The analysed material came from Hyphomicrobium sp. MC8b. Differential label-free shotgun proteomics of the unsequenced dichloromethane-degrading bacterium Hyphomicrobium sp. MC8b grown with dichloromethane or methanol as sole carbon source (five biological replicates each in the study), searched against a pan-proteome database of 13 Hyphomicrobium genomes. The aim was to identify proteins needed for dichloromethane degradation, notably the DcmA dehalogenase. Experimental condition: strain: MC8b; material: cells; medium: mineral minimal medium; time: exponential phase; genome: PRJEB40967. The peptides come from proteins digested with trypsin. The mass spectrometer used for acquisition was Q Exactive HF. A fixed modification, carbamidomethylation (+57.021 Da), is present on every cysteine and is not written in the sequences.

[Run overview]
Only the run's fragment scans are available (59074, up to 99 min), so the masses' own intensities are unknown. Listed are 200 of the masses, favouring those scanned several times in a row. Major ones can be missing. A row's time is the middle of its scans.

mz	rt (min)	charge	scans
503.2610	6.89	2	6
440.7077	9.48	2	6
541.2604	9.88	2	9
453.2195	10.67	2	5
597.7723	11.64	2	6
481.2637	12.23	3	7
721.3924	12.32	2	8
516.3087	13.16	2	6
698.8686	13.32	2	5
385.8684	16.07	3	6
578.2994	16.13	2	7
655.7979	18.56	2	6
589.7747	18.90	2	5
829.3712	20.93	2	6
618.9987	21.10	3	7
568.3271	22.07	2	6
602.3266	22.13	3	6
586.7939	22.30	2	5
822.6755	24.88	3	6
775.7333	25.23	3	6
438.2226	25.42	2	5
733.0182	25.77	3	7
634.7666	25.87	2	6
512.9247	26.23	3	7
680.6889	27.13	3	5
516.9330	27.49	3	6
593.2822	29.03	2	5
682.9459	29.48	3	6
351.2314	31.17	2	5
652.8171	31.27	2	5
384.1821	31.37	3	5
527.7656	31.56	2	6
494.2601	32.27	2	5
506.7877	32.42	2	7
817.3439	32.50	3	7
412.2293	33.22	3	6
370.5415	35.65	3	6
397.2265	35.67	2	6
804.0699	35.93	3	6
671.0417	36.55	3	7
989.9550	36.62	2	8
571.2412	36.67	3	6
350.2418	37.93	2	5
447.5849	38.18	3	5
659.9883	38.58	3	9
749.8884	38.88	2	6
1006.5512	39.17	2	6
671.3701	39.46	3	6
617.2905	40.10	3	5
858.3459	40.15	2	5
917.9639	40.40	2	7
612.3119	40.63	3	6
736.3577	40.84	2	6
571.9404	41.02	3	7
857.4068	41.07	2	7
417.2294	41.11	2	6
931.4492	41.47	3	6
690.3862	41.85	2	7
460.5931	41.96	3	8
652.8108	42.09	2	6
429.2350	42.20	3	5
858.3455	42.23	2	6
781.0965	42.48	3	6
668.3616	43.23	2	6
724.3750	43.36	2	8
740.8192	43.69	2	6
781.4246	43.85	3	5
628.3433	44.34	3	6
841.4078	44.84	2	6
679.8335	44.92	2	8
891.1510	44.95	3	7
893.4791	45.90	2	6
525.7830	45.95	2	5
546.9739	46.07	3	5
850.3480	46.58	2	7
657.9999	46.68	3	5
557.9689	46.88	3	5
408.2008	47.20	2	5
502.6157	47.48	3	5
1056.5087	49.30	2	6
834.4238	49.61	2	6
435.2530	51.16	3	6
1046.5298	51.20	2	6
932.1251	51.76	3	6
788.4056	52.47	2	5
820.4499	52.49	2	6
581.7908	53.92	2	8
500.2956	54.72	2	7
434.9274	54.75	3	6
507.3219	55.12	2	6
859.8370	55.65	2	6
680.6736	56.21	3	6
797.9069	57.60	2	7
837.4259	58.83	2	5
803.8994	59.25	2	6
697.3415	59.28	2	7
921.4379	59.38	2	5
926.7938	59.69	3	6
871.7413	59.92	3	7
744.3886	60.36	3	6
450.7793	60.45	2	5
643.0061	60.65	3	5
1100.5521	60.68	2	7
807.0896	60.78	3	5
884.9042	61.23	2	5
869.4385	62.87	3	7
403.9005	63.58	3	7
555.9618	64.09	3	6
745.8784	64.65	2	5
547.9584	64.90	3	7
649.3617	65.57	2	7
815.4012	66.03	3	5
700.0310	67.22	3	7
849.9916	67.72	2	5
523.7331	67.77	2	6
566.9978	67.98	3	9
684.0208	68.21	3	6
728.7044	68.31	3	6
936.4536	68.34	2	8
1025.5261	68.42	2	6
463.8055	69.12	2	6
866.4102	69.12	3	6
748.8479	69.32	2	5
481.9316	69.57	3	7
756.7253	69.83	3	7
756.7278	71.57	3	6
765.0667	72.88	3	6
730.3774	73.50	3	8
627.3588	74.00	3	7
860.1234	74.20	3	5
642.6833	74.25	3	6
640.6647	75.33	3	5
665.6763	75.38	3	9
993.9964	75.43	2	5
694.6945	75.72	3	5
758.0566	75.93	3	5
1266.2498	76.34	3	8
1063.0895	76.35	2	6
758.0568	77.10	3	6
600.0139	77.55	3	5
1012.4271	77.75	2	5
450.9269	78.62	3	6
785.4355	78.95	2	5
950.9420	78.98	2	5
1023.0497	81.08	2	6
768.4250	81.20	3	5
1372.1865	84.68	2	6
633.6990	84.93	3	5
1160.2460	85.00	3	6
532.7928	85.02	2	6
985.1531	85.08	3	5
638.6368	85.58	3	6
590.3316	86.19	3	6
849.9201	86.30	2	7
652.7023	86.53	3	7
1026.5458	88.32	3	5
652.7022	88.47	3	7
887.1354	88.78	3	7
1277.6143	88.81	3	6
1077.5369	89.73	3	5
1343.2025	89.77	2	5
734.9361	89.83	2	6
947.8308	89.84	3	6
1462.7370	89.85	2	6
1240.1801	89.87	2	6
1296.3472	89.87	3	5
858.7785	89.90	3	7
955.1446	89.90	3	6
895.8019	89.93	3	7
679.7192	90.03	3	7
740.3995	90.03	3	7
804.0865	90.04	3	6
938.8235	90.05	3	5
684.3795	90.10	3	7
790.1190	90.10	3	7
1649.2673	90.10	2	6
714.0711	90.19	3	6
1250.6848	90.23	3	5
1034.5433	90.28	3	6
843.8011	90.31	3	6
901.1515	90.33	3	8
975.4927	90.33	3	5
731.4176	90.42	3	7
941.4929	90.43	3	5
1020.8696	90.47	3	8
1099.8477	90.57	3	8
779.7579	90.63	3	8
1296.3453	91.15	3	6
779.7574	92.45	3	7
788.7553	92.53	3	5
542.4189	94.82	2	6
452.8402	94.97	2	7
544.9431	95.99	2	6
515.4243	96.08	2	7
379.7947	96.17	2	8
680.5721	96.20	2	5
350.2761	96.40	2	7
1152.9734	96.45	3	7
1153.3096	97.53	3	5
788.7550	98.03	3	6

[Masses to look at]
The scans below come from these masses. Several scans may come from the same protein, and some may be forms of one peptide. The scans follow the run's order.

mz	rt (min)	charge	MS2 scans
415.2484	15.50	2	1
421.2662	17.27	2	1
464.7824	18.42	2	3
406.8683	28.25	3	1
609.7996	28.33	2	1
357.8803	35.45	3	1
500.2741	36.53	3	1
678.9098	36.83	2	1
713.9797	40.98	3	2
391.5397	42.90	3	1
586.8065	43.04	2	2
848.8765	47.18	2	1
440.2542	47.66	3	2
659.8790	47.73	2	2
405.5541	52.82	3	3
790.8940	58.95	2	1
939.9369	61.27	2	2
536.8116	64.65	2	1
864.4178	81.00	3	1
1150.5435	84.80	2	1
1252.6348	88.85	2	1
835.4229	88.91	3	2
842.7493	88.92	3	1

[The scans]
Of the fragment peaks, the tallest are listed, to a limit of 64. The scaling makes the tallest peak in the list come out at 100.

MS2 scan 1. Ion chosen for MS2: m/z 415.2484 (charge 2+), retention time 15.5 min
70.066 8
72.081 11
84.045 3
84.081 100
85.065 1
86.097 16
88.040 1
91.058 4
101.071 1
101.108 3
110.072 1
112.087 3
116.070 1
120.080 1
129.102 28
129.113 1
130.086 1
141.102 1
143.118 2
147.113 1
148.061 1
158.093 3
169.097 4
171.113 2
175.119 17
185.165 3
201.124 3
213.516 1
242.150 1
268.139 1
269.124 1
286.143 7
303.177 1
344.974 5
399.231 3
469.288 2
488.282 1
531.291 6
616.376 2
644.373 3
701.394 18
Explained peaks:
84.08: imm K-NH3
701.39: y6
175.12: y1
86.10: imm L/I
531.29: y4
169.10: b2-NH3
84.05: imm Q-NH3
644.37: y5
158.09: y1-NH3
399.23: y3-NH3
112.09: imm R-NH3
101.11: a1
101.07: imm Q
88.04: imm D
303.18: y2
129.11: imm R
Best candidate: KGLDLQR
How sure: very likely, 90%
Other candidates: none

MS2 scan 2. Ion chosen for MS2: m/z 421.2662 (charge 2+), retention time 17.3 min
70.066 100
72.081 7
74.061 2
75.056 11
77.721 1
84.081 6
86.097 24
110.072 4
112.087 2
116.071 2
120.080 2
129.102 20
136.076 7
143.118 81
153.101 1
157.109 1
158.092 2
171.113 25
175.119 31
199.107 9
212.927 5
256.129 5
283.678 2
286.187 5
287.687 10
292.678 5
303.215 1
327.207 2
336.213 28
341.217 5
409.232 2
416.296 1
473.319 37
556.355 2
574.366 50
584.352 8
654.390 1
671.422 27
Explained peaks:
70.07: imm P
143.12: a2
574.37: y5
473.32: y4
175.12: y1
336.21: y6++
671.42: y6
171.11: b2
86.10: imm L/I
287.69: y5++
199.11: int(PT)
84.08: imm K-NH3
286.19: y2-NH3
256.13: int(PTG)
112.09: imm R-NH3
556.36: y5-H2O
327.21: y6-H2O++
74.06: imm T
158.09: y1-NH3
153.10: b2-H2O
416.30: y3
157.11: y1-H2O
654.39: y6-NH3
303.22: y2
Best candidate: GIPTGIKR
How sure: near certain, 99%
Other candidates: none

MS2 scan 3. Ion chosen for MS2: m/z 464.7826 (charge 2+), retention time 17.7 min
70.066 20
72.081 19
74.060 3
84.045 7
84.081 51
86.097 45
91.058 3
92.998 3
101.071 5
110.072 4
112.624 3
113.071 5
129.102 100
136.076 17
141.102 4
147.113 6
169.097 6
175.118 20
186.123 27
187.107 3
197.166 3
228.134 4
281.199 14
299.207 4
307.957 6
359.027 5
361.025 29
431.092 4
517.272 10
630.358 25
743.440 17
Explained peaks:
84.08: imm K-NH3
86.10: imm L/I
186.12: b2
630.36: y5
175.12: y1
72.08: imm V
743.44: y6
281.20: b3-H2O
517.27: y4
84.05: imm E-H2O
169.10: b2-NH3
299.21: b3
Best candidate: GKILNVER
How sure: likely, 75%
Other candidates: none

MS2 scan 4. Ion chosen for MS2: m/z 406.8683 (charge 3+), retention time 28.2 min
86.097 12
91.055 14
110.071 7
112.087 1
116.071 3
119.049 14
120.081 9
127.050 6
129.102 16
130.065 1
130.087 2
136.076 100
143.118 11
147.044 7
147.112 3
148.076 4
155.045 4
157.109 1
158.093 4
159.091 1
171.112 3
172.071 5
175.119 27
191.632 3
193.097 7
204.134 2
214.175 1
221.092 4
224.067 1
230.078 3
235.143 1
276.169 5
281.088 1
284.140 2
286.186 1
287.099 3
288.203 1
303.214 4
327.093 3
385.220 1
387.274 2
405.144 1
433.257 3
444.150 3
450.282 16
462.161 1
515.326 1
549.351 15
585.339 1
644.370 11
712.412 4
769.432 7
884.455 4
Explained peaks:
136.08: imm Y
175.12: y1
450.28: y3
549.35: y4
120.08: imm F
769.43: y6
193.10: a2
172.07: int(GN)
276.17: int(FK)
884.46: y7
303.21: y2
158.09: y1-NH3
712.41: y5
221.09: b2
287.10: int(GND)
433.26: y3-NH3
230.08: int(ND)
286.19: y2-NH3
385.22: y6++
157.11: y1-H2O
112.09: imm R-NH3
Best candidate: YGNDGYVFKR
How sure: near certain, 99%
Other candidates: none

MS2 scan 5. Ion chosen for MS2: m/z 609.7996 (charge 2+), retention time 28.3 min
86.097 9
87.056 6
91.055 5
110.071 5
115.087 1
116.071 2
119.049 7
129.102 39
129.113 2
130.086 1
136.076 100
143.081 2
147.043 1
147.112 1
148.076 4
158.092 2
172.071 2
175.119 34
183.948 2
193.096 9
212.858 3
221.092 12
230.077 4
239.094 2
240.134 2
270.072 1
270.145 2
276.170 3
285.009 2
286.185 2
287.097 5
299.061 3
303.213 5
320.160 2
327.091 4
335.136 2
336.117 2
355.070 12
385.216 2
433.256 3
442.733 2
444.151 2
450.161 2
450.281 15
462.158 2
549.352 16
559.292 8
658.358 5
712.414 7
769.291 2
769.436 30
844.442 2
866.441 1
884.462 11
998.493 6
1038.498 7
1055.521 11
The same neutral mass as scan 4, in a different charge state and at about the same time. The peaks in common include scan 4's y1, y2, y3, y4, y5, y6, y6++ and y7.
Explained peaks:
136.08: imm Y
175.12: y1
769.44: y6
549.35: y4
450.28: y3
221.09: b2
1055.52: y9
884.46: y7
193.10: a2
712.41: y5
1038.50: y9-NH3
998.49: y8
87.06: imm N
303.21: y2
287.10: int(GND)
230.08: int(ND)
276.17: int(FK)
433.26: y3-NH3
335.14: b3
450.16: b4
385.22: y6++
158.09: y1-NH3
286.19: y2-NH3
320.16: int(GYV)
172.07: int(GN)
336.12: int(DGY)
442.73: y7++
129.11: imm R
866.44: y7-H2O
Best candidate: YGNDGYVFKR
How sure: near certain, 99%
Other candidates: none

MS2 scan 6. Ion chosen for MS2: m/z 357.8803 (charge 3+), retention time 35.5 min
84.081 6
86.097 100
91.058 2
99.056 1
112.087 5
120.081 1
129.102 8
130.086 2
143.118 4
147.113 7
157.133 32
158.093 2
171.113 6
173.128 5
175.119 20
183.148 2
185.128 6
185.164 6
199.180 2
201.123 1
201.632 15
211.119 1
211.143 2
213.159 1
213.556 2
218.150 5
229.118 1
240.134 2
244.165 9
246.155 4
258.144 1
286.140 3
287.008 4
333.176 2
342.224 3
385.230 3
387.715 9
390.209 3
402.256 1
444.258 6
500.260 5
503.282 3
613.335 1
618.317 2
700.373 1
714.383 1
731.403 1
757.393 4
Explained peaks:
86.10: imm L/I
157.13: a2
175.12: y1
201.63: y3++
387.72: y7++
171.11: int(LG)
185.13: b2
444.26: y8++
500.26: y4-NH3
112.09: imm R-NH3
173.13: int(SL-CO)
143.12: int(LG-CO)
757.39: y7-NH3
385.23: y3-NH3
158.09: y1-NH3
240.13: int(LGS-H2O)
402.26: y3
258.14: int(LGS)
201.12: int(SL)
229.12: int(LD)
700.37: y6-NH3
613.34: y5-NH3
Best candidate: ALLGSLDARR
How sure: likely, 65%
Other candidates: none

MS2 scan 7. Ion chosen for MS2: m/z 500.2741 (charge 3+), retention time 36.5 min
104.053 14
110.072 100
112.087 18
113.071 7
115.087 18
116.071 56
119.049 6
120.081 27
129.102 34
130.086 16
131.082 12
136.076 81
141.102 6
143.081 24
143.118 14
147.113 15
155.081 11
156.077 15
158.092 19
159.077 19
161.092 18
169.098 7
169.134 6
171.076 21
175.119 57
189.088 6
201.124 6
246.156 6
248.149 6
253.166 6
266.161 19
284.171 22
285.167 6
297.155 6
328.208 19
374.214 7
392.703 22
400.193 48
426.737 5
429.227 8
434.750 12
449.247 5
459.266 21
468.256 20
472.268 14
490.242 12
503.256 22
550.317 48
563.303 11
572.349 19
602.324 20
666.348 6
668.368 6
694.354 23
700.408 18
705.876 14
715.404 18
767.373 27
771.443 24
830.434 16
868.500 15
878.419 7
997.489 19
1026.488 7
Explained peaks:
175.12: y1
400.19: b4
550.32: y9++
767.37: b7-NH3
503.26: y4
392.70: b7++
602.32: y5
158.09: y1-NH3
112.09: imm R-NH3
715.40: y6
830.43: y7
705.88: y12-NH3++
563.30: b10++
374.21: y3
285.17: b3
246.16: y2
449.25: b8++
Best candidate: AGRDLRDIVEQAR
How sure: near certain, 99%
Other candidates: none

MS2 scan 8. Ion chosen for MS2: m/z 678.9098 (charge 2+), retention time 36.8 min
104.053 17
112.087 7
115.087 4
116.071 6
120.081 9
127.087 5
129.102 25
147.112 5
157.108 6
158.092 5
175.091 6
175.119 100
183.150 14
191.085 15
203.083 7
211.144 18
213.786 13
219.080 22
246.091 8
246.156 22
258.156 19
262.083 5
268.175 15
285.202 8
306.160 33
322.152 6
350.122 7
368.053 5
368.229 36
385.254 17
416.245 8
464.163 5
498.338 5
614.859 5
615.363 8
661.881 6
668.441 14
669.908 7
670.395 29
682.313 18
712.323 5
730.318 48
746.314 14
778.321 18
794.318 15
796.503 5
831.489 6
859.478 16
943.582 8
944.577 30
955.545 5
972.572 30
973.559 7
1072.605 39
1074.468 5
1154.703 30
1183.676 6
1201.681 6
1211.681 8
Explained peaks:
175.12: y1
1072.61: y9
368.23: y3-NH3
972.57: b8
670.40: precursor-NH3++
211.14: int(LP)
385.25: y3
859.48: b7
268.18: b2-NH3
183.15: int(LP-CO)
668.44: y6
120.08: imm F
1211.68: y10-NH3
943.58: y8
285.20: b2
615.36: y10++ 13C
112.09: imm R-NH3
669.91: precursor-H2O++
157.11: y1-H2O
498.34: y4
614.86: y10++
158.09: y1-NH3
955.55: b8-NH3
796.50: y7
Best candidate: KREFQAVLPIR
How sure: near certain, 99%
Other candidates: none

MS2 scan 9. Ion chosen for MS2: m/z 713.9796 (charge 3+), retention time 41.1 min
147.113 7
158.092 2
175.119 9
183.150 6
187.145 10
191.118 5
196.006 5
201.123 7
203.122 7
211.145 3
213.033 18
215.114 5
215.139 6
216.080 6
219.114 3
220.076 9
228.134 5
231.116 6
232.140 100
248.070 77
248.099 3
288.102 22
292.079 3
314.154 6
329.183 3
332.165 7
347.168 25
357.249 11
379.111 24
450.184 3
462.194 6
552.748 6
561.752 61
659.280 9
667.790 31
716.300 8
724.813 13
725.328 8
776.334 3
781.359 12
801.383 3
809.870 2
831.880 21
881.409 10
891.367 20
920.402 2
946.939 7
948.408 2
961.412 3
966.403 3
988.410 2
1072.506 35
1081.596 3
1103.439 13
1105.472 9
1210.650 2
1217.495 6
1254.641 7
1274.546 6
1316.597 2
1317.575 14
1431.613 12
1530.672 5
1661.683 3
Explained peaks:
232.14: y2
248.07: b2
561.75: y10++
667.79: y12++
347.17: y3
831.88: y15++
724.81: y13++
781.36: y14++
881.41: y16++
187.15: int(TL-CO)
1105.47: y10-NH3
220.08: a2
175.12: y1
659.28: y12-NH3++
716.30: y13-NH3++
201.12: int(VT)
552.75: y10-H2O++
215.14: int(TL)
462.19: y4
215.11: y2-NH3
228.13: int(LN)
961.41: y8-NH3
801.38: y7-NH3
329.18: int(TLN)
158.09: y1-NH3
Best candidate: SCEVTLNPDGSCTVRDDGR selected as M+2
How sure: near certain, 99%
Other candidates: none

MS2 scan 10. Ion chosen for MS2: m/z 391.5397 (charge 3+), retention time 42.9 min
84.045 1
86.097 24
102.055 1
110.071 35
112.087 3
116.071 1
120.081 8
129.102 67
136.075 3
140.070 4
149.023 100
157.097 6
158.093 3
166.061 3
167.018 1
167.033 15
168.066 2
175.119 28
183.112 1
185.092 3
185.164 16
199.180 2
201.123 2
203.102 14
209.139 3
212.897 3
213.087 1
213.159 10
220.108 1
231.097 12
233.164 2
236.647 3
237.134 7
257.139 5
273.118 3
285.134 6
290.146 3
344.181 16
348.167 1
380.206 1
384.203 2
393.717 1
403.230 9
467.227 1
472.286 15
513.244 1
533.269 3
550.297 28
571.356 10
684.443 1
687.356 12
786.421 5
Explained peaks:
129.10: a2
110.07: imm H
550.30: y4
175.12: y1
86.10: imm L/I
344.18: y5++
203.10: int(TE-CO)
231.10: int(TE)
687.36: y5
403.23: y3
120.08: imm F
237.13: int(VH)
157.10: b2
285.13: int(HF)
257.14: int(HF-CO)
786.42: y6
273.12: y2-NH3
112.09: imm R-NH3
209.14: int(VH-CO)
290.15: y2
158.09: y1-NH3
533.27: y4-NH3
201.12: int(VT)
384.20: int(VHF)
102.06: imm E
213.09: int(TE-H2O)
393.72: y6++
84.05: imm E-H2O
183.11: int(VT-H2O)
467.23: int(TEVH)
513.24: int(EVHF)
Best candidate: GVTEVHFLDR
How sure: near certain, 99%
Other candidates: none

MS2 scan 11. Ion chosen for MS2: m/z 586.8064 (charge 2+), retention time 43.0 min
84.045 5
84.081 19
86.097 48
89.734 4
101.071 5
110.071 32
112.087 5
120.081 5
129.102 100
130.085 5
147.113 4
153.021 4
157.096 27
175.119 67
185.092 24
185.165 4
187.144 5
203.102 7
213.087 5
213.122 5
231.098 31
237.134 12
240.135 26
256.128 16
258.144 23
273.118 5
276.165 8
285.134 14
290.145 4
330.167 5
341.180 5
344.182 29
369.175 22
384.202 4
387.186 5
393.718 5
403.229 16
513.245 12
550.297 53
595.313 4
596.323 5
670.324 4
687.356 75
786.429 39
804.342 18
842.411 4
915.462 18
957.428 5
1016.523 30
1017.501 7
Same neutral mass as scan 10, in a different charge state and at about the same time. The peaks in common include scan 10's y1, y2, y3, y4, y5, y5++, y6 and y6++.
Explained peaks:
129.10: a2
687.36: y5
175.12: y1
550.30: y4
86.10: imm L/I
786.43: y6
110.07: imm H
231.10: int(TE)
1016.52: y8
344.18: y5++
157.10: b2
240.14: b3-H2O
258.14: b3
369.18: b4-H2O
915.46: y7
403.23: y3
285.13: int(HF)
237.13: int(VH)
513.25: int(EVHF)
203.10: int(TE-CO)
387.19: b4
84.05: imm E-H2O
112.09: imm R-NH3
120.08: imm F
213.09: int(TE-H2O)
393.72: y6++
330.17: int(VTE)
273.12: y2-NH3
290.15: y2
384.20: int(VHF)
670.32: y5-NH3
Best candidate: GVTEVHFLDR
How sure: near certain, 99%
Other candidates: none

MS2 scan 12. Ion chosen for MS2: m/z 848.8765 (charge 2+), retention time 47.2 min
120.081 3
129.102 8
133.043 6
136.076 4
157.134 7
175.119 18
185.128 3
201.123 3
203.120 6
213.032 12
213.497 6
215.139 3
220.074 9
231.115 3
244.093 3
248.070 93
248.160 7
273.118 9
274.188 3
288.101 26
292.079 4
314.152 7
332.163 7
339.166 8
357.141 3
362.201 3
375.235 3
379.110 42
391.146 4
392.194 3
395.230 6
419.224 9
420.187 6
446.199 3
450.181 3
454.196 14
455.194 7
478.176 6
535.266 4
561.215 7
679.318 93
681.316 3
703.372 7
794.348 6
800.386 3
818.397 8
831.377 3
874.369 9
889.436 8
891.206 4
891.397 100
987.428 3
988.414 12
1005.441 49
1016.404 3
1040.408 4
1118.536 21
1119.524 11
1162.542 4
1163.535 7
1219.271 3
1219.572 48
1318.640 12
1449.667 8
Explained peaks:
891.40: y8
248.07: b2
679.32: y6
1005.44: y9
1219.57: y11
175.12: y1
988.41: y9-NH3
1318.64: y12
220.07: a2
874.37: y8-NH3
794.35: y7
133.04: imm C(cam)
535.27: y4
446.20: y8++
215.14: int(TL)
201.12: int(VT)
987.43: y9-H2O
274.19: y2
357.14: int(PDGS)
375.24: y3
Best candidate: SCEVTLNPDGSCTVR selected as M+2
How sure: very likely, 90%
Other candidates: none

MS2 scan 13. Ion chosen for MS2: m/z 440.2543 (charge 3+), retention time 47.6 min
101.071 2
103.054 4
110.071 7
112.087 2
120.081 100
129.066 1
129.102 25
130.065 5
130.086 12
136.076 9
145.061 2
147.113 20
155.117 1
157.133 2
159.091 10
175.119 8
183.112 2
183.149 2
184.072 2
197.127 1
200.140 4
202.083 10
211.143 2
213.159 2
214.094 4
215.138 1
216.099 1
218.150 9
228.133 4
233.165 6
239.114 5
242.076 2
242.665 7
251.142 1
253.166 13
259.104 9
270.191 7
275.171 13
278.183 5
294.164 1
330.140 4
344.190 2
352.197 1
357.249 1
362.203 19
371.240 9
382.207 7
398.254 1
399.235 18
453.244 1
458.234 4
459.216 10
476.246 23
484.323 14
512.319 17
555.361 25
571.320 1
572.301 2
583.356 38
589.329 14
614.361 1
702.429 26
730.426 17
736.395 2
Explained peaks:
120.08: imm F
583.36: b5
702.43: a6
555.36: a5
129.10: y1-H2O
476.25: y5
147.11: y1
362.20: y4
399.24: b3
730.43: b6
512.32: b4
484.32: a4
589.33: y6
275.17: y3
253.17: b2-NH3
130.09: y1-NH3
459.22: y5-NH3
202.08: int(NS)
259.10: int(NSG)
218.15: y2
371.24: a3
270.19: b2
382.21: b3-NH3
458.23: y5-H2O
330.14: int(NSGA)
200.14: y2-H2O
228.13: int(LN)
736.40: y7
344.19: y4-H2O
184.07: int(NS-H2O)
145.06: int(SG)
572.30: y6-NH3
112.09: imm R-NH3
101.07: int(GA-CO)
216.10: int(SGA)
571.32: y6-H2O
129.07: int(GA)
Best candidate: LRELAFLNSGAK
How sure: near certain, 99%
Other candidates: none

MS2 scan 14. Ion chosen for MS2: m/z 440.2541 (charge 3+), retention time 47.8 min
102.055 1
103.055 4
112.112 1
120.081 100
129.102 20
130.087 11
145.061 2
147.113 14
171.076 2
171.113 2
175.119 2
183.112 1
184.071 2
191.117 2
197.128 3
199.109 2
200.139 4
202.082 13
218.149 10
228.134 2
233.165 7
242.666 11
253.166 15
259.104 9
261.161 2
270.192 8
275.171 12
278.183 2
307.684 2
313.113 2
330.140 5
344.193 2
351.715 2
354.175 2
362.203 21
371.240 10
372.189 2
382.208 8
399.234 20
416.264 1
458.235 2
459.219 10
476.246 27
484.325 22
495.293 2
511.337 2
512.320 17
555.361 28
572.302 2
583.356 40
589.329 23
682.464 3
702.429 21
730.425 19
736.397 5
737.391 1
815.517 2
Same precursor as scan 13 and at about the same time. The peaks in common include that scan's b6, y1, y2, y3, y4, y5, y6 and y7.
Explained peaks:
120.08: imm F
583.36: b5
555.36: a5
476.25: y5
589.33: y6
484.33: a4
362.20: y4
702.43: a6
129.10: y1-H2O
399.23: b3
730.43: b6
512.32: b4
253.17: b2-NH3
147.11: y1
202.08: int(NS)
275.17: y3
130.09: y1-NH3
218.15: y2
459.22: y5-NH3
371.24: a3
259.10: int(NSG)
270.19: b2
382.21: b3-NH3
233.17: int(FL-CO)
736.40: y7
330.14: int(NSGA)
200.14: y2-H2O
184.07: int(NS-H2O)
344.19: y4-H2O
495.29: b4-NH3
572.30: y6-NH3
372.19: int(LNSG)
261.16: int(FL)
145.06: int(SG)
191.12: b3-H2O++
458.24: y5-H2O
228.13: int(LN)
102.06: imm E
Best candidate: LRELAFLNSGAK
How sure: near certain, 99%
Other candidates: none

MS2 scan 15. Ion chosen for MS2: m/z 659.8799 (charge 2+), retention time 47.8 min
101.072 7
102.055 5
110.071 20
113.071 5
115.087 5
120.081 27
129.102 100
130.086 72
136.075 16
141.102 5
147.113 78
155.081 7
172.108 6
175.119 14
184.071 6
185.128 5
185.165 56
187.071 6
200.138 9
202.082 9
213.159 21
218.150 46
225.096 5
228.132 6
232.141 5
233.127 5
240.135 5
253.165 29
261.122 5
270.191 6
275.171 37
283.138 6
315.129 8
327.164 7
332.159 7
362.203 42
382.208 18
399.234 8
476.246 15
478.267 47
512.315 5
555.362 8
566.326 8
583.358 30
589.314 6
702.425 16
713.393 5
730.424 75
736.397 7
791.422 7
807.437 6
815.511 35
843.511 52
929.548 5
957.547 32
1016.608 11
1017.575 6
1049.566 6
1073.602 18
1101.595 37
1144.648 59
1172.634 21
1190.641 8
The same neutral mass as scan 13, at another charge and at about the same time. Recurring here: that scan's b5, b6, y1, y2, y3, y4, y5 and y7.
Explained peaks:
129.10: y1-H2O
147.11: y1
730.42: b6
130.09: y1-NH3
1144.65: a11
843.51: b7
218.15: y2
362.20: y4
275.17: y3
1101.60: b10
815.51: a7
957.55: b8
583.36: b5
253.17: b2-NH3
120.08: imm F
1172.63: b11
1073.60: a10
382.21: b3-NH3
702.43: a6
476.25: y5
202.08: int(NS)
200.14: y2-H2O
566.33: b5-NH3
399.23: b3
555.36: a5
736.40: y7
807.44: y8
184.07: int(NS-H2O)
1049.57: y10
228.13: int(LN)
270.19: b2
185.13: int(LA)
512.32: b4
713.39: b6-NH3
102.06: imm E
Best candidate: LRELAFLNSGAK
How sure: near certain, 99%
Other candidates: none

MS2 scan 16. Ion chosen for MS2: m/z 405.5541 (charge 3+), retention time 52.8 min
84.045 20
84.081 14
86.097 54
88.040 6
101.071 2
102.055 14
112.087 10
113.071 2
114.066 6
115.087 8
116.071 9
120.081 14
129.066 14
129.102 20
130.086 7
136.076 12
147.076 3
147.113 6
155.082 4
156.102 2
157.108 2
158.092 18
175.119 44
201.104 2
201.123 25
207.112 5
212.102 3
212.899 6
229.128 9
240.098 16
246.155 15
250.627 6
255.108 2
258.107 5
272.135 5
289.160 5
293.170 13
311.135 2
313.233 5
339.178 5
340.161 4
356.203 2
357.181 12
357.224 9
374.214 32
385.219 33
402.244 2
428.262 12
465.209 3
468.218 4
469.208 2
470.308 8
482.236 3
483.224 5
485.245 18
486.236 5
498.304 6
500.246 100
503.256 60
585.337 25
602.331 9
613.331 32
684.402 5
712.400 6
Relative to scan 7, the neutral mass is about 284.16 Da lighter. The peaks in common include scan 7's y1, y2, y3, y4 and y5. Shifted by that mass, divided by the ion's charge: scan 7's b7++ to 250.63 (b4++ here).
Explained peaks:
500.25: b4
503.26: y4
86.10: imm L/I
175.12: y1
385.22: b3
374.21: y3
613.33: b5
585.34: a5
201.12: a2
84.05: imm E-H2O
158.09: y1-NH3
485.25: y4-H2O
240.10: int(EQ-H2O)
246.16: y2
102.06: imm E
112.09: imm R-NH3
602.33: y5
229.13: y2-NH3
357.22: a3
498.30: int(LRDI)
250.63: b4++
712.40: b6
88.04: a1
684.40: a6
272.14: int(RD)
483.22: b4-NH3
258.11: int(EQ)
482.24: b4-H2O
101.07: imm Q
157.11: y1-H2O
356.20: y3-H2O
Best candidate: DLRDIVEQAR
How sure: very likely, 95%
Other candidates: none

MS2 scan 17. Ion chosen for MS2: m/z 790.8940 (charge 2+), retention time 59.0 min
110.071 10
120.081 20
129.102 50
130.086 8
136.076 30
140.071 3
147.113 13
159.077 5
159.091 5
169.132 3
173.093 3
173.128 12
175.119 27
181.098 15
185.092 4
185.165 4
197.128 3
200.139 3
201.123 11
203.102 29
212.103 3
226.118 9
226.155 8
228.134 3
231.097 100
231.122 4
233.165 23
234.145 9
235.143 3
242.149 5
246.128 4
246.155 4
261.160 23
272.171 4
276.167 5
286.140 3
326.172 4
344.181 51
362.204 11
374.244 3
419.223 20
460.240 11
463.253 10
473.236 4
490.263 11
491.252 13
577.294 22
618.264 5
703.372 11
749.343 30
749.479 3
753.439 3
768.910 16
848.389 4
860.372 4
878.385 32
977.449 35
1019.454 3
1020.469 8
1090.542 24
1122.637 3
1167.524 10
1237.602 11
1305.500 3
Explained peaks:
231.10: b2
344.18: b3
129.10: y1-H2O
977.45: y11
878.39: y10
749.34: y9
203.10: a2
1090.54: y12
233.17: int(LF-CO)
261.16: int(LF)
577.29: y7
120.08: imm F
419.22: y5
491.25: b4
147.11: y1
201.12: y2-NH3
490.26: y6
362.20: y4
1237.60: y13
463.25: a4
130.09: y1-NH3
159.08: int(SA)
473.24: b4-H2O
326.17: b3-H2O
860.37: y10-H2O
286.14: int(VEG)
374.24: int(LFI)
200.14: y2-H2O
Best candidate: TELFIVEGDSAGGSAK
How sure: toss-up, 50%
Other candidates: TEIFIVEGDSAGGSAK - toss-up, 50%

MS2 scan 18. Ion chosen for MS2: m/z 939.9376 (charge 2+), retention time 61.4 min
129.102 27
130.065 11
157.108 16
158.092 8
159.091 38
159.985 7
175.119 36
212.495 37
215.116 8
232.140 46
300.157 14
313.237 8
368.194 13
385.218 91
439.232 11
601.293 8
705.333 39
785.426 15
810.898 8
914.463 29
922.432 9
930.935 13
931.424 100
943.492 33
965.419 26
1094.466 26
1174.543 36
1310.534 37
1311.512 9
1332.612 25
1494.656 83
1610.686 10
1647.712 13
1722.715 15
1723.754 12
Explained peaks:
931.42: precursor-NH3++
385.22: b3
1494.66: y13
232.14: y2
705.33: y6
159.09: imm W
175.12: y1
1174.54: b10
914.46: b8
1094.47: y9
965.42: y8
1332.61: b12
157.11: y1-H2O
785.43: b7
930.94: precursor-H2O++
1647.71: b14
368.19: b3-NH3
215.12: y2-NH3
158.09: y1-NH3
Best candidate: RLDSIAEEMETGWEGR
How sure: very likely, 90%
Other candidates: none

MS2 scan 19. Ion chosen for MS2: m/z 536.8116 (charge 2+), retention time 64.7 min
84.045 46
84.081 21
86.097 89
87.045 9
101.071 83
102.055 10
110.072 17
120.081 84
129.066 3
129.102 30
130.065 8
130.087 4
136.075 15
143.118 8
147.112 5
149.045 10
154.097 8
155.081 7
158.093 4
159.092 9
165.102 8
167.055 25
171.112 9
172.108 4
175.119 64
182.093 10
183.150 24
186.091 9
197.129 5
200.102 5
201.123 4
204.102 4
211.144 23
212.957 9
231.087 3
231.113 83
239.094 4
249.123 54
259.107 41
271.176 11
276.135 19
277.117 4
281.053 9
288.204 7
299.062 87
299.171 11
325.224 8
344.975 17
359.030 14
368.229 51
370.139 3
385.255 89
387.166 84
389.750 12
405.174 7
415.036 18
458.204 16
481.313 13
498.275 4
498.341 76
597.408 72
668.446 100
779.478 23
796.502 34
Against scan 8, this peptide measures about 284.20 Da lighter. Recurring here: that scan's y1, y3, y4, y6 and y7.
Explained peaks:
668.45: y6
385.26: y3
86.10: imm L/I
120.08: imm F
387.17: b3-H2O
101.07: imm Q
498.34: y4
597.41: y5
175.12: y1
249.12: a2
368.23: y3-NH3
84.05: imm E-H2O
259.11: b2-H2O
796.50: y7
183.15: int(LP-CO)
211.14: int(LP)
779.48: y7-NH3
276.14: int(FQ)
458.20: b4-H2O
481.31: y4-NH3
299.17: int(QAV)
271.18: y2-NH3
102.06: a1
171.11: int(AV)
143.12: int(AV-CO)
405.17: b3
288.20: y2
200.10: int(QA)
158.09: y1-NH3
277.12: b2
172.11: int(QA-CO)
Best candidate: EFQAVLPIR
How sure: near certain, 99%
Other candidates: none

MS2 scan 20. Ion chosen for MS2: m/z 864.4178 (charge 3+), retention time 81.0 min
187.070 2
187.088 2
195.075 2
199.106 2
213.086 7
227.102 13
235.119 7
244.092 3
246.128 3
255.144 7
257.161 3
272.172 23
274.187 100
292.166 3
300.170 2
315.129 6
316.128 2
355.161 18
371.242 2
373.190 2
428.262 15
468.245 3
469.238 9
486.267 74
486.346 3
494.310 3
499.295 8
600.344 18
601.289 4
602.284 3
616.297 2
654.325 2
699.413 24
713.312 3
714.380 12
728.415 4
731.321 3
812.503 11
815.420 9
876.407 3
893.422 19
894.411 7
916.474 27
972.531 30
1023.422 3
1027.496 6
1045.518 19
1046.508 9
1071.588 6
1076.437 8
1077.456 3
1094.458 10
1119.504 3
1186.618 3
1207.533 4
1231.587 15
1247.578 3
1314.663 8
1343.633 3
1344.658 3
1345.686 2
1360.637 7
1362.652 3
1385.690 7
Explained peaks:
274.19: y2
486.27: y4
916.47: y8
1045.52: y9
893.42: b8
355.16: int(PEQ)
1231.59: y10
227.10: int(PE)
714.38: y6
815.42: y7
469.24: y4-NH3
1360.64: b12
213.09: int(DP)
1027.50: y9-H2O
601.29: y5
468.25: int(PEQL)
1344.66: y11
292.17: b2
1247.58: b11
876.41: b8-NH3
1119.50: b10
1343.63: b12-NH3
257.16: y2-NH3
316.13: int(WE)
616.30: y10++
187.07: int(GE)
300.17: int(LW)
199.11: int(PE-CO)
654.33: int(PEQLW)
Best candidate: YKGLGEMNPEQLWETTLDPDVR
How sure: near certain, 99%
Other candidates: none

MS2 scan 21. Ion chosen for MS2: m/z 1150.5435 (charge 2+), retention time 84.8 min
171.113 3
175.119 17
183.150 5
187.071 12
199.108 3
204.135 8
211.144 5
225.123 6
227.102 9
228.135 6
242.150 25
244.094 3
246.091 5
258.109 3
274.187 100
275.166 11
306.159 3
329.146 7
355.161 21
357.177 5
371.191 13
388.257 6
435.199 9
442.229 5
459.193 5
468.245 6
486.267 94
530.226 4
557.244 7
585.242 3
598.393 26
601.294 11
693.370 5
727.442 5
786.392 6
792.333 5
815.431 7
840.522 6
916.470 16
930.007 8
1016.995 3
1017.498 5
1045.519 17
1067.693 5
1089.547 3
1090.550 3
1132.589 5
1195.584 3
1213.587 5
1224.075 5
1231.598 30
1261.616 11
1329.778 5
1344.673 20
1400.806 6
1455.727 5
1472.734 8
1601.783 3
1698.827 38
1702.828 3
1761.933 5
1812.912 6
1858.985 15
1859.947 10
Relative to scan 20, this peptide measures about 291.16 Da lighter. The peaks in common include scan 20's y2, y4, y5, y7, y8, y9, y10 and y11.
Explained peaks:
274.19: y2
486.27: y4
1698.83: y14
1231.60: y10
242.15: int(QL)
355.16: int(PEQ)
1344.67: y11
175.12: y1
1045.52: y9
916.47: y8
371.19: int(EQL)
187.07: int(GE)
601.29: y5
227.10: int(PE)
1472.73: y12
815.43: y7
468.25: int(PEQL)
228.14: b3
357.18: b4
246.09: int(MN)
1213.59: y10-H2O
1455.73: y12-NH3
199.11: int(PE-CO)
585.24: b6-NH3
171.11: b2
1601.78: y13
258.11: int(EQ)
Best candidate: GLGEMNPEQLWETTLDPDVR
How sure: near certain, 99%
Other candidates: none

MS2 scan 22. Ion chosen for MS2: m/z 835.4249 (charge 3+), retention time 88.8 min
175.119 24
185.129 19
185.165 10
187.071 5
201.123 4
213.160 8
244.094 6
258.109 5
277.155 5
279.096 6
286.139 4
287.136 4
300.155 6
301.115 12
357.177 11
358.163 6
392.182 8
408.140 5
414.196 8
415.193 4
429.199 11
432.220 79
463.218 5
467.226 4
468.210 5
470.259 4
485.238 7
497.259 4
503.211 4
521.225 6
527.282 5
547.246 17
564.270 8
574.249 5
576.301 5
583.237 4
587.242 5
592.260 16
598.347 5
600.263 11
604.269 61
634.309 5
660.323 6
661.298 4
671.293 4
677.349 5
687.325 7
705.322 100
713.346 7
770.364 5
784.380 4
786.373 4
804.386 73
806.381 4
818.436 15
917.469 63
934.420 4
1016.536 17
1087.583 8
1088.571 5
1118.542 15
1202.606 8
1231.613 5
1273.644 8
Explained peaks:
705.32: y7
432.22: y4
804.39: y8
917.47: y9
604.27: y6
175.12: y1
185.13: b2
547.25: y5
1016.54: y10
592.26: b5
818.44: b7
1118.54: b10
301.12: int(DQG)
357.18: int(IDQ)
429.20: b4
185.17: int(VL-CO)
414.20: int(IDQG)
1087.58: y11
564.27: a5
392.18: int(DYL)
1202.61: y12
1273.64: y13
213.16: int(VL)
687.33: b6-H2O
358.16: int(LED)
244.09: int(DQ)
300.16: int(LAD)
521.23: int(LEDY)
279.10: int(DY)
258.11: int(ADA)
277.16: int(YL)
574.25: b5-H2O
408.14: int(EDY)
187.07: int(AD)
587.24: y6-NH3
1231.61: b11
786.37: y8-H2O
470.26: int(LIDQ)
287.14: y2-NH3
415.19: y4-NH3
201.12: int(VT)
286.14: int(DAV)
Best candidate: ALEDYLIDQGLADAVLVTGDGAER
How sure: near certain, 99%
Other candidates: none

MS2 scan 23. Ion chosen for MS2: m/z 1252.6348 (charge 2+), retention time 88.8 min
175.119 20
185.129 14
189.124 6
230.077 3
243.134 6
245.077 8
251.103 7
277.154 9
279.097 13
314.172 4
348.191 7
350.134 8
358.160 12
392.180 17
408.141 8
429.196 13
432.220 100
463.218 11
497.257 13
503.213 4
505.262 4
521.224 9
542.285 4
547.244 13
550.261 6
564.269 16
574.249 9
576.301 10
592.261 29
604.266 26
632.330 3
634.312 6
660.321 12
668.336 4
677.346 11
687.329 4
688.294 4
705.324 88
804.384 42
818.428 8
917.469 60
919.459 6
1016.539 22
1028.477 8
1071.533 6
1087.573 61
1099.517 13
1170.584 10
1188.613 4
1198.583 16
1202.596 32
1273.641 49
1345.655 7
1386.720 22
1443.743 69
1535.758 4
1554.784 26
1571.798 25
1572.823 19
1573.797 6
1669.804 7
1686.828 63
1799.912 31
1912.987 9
Same neutral mass as scan 22, at another charge and at about the same time. Recurring here: scan 22's y6, y7, y8, y9, y10, y11, y12 and y13.
Explained peaks:
432.22: y4
705.32: y7
1443.74: y15
1686.83: y17
1087.57: y11
917.47: y9
1273.64: y13
804.38: y8
1202.60: y12
592.26: b5
604.27: y6
1554.78: y16-NH3
1571.80: y16
1016.54: y10
1386.72: y14
175.12: y1
392.18: int(DYL)
564.27: a5
185.13: b2
279.10: int(DY)
429.20: b4
547.24: y5
358.16: int(LED)
277.15: int(YL)
1912.99: y19
574.25: b5-H2O
521.22: int(LEDY)
408.14: int(EDY)
818.43: b7
245.08: int(ED)
1669.80: y17-NH3
251.10: int(DY-CO)
243.13: int(LE)
314.17: b3
505.26: int(DYLI)
688.29: y7-NH3
687.33: b6-H2O
230.08: int(GDG)
Best candidate: ALEDYLIDQGLADAVLVTGDGAER
How sure: near certain, 99%
Other candidates: none

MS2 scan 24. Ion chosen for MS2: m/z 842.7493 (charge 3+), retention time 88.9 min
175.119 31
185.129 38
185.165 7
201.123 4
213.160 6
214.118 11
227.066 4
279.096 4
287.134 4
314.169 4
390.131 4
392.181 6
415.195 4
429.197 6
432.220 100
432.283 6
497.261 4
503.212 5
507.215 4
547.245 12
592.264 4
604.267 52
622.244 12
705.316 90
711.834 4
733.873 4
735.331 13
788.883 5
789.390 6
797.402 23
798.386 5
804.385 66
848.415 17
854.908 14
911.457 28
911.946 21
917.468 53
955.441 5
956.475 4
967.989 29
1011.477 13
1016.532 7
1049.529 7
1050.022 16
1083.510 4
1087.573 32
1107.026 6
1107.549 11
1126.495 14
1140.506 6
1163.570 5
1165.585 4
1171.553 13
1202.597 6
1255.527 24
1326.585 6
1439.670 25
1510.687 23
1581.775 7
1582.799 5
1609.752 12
Against scan 23, this peptide measures about 21.97 Da heavier. Shared peaks include scan 23's y5, y6, y7, y8, y9, y10, y11 and y12.
Explained peaks:
432.22: y4
705.32: y7
804.39: y8
917.47: y9
604.27: y6
185.13: b2
1087.57: y11
175.12: y1
967.99: y19++
911.46: y18++
1439.67: b13
1510.69: b14
1050.02: y20++ 13C
854.91: y17++
1171.55: y22++
547.25: y5
1609.75: b15
1016.53: y10
185.17: int(VL-CO)
1581.78: a15
1049.53: y20++
1107.03: y21++
392.18: int(DYL)
1140.51: b10
213.16: int(VL)
429.20: b4
1202.60: y12
955.44: b8
592.26: b5
201.12: int(VT)
314.17: b3
287.13: y2-NH3
1083.51: b9
415.20: y4-NH3
279.10: int(DY)
Best candidate: ALEDYLIDQGLADAVLVTGDGAER + a sodium ion in place of a proton (+21.982 Da) (site open)
How sure: very likely, 90%
Other candidates: none

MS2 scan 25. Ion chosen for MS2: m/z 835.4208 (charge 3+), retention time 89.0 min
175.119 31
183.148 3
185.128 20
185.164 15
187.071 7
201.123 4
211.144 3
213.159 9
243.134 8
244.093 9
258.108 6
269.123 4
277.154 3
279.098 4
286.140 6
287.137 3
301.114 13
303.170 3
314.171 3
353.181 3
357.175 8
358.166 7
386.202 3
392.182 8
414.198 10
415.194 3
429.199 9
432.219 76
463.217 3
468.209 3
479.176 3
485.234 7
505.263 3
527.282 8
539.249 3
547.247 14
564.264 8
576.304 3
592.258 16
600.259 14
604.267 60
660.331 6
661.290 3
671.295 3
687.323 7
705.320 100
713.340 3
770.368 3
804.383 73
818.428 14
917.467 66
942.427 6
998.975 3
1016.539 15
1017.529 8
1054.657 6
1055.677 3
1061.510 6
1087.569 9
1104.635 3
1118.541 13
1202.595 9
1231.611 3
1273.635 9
The same precursor as scan 22 and at about the same time. Shared peaks include scan 22's y6, y7, y8, y9, y10, y11, y12 and y13.
Explained peaks:
705.32: y7
432.22: y4
804.38: y8
917.47: y9
604.27: y6
175.12: y1
185.13: b2
592.26: b5
185.16: int(VL-CO)
1016.54: y10
818.43: b7
547.25: y5
1118.54: b10
301.11: int(DQG)
414.20: int(IDQG)
1202.60: y12
213.16: int(VL)
1273.64: y13
1087.57: y11
429.20: b4
244.09: int(DQ)
357.18: int(IDQ)
392.18: int(DYL)
564.26: a5
243.13: int(LE)
187.07: int(AD)
286.14: int(DAV)
1061.51: b9
258.11: int(ADA)
201.12: int(VT)
279.10: int(DY)
287.14: y2-NH3
1231.61: b11
314.17: b3
415.19: y4-NH3
505.26: int(DYLI)
277.15: int(YL)
Best candidate: ALEDYLIDQGLADAVLVTGDGAER
How sure: near certain, 99%
Other candidates: none

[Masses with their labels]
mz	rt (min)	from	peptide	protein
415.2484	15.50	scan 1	KGLDLQR	a variant or close relative of gyrB
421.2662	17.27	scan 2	GIPTGIKR	a variant or close relative of gyrB
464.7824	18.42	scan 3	GKILNVER (uncertain)	gyrB, if the peptide is right
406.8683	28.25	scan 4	YGNDGYVFKR	a variant or close relative of gyrB
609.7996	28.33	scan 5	YGNDGYVFKR	a variant or close relative of gyrB
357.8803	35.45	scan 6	ALLGSLDARR (uncertain)	gyrB, if the peptide is right
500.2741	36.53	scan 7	AGRDLRDIVEQAR	gyrB
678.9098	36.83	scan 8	KREFQAVLPIR	gyrB
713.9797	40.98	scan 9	SCEVTLNPDGSCTVRDDGR selected as M+2	gyrB
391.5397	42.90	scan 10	GVTEVHFLDR	gyrB
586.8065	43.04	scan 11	GVTEVHFLDR	gyrB
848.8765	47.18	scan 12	SCEVTLNPDGSCTVR selected as M+2	gyrB
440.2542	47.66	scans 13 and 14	LRELAFLNSGAK	gyrB
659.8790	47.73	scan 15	LRELAFLNSGAK	gyrB
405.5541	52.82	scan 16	DLRDIVEQAR	gyrB
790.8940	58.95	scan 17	TELFIVEGDSAGGSAK (I or L uncertain)	gyrB
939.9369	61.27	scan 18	RLDSIAEEMETGWEGR	a variant or close relative of gyrB
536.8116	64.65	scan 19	EFQAVLPIR	gyrB
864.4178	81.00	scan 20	YKGLGEMNPEQLWETTLDPDVR	gyrB
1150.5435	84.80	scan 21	GLGEMNPEQLWETTLDPDVR	gyrB
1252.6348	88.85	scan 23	ALEDYLIDQGLADAVLVTGDGAER	gyrB
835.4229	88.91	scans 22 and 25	ALEDYLIDQGLADAVLVTGDGAER	gyrB
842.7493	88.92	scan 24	ALEDYLIDQGLADAVLVTGDGAER with a sodium ion in place of a proton (+21.982 Da) (unlocalised)	gyrB

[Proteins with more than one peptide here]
- Scans 1, 2, 4, 5, 7, 8, 9, 10, 11, 12, 13, 14, 15, 16, 17, 18, 19, 20, 21, 22, 23, 24 and 25: 16 peptides of DNA gyrase subunit B (gyrB, N0AYI5, Hyphomicrobium denitrificans) or of its close relatives. Scans 3 and 6 may belong here too.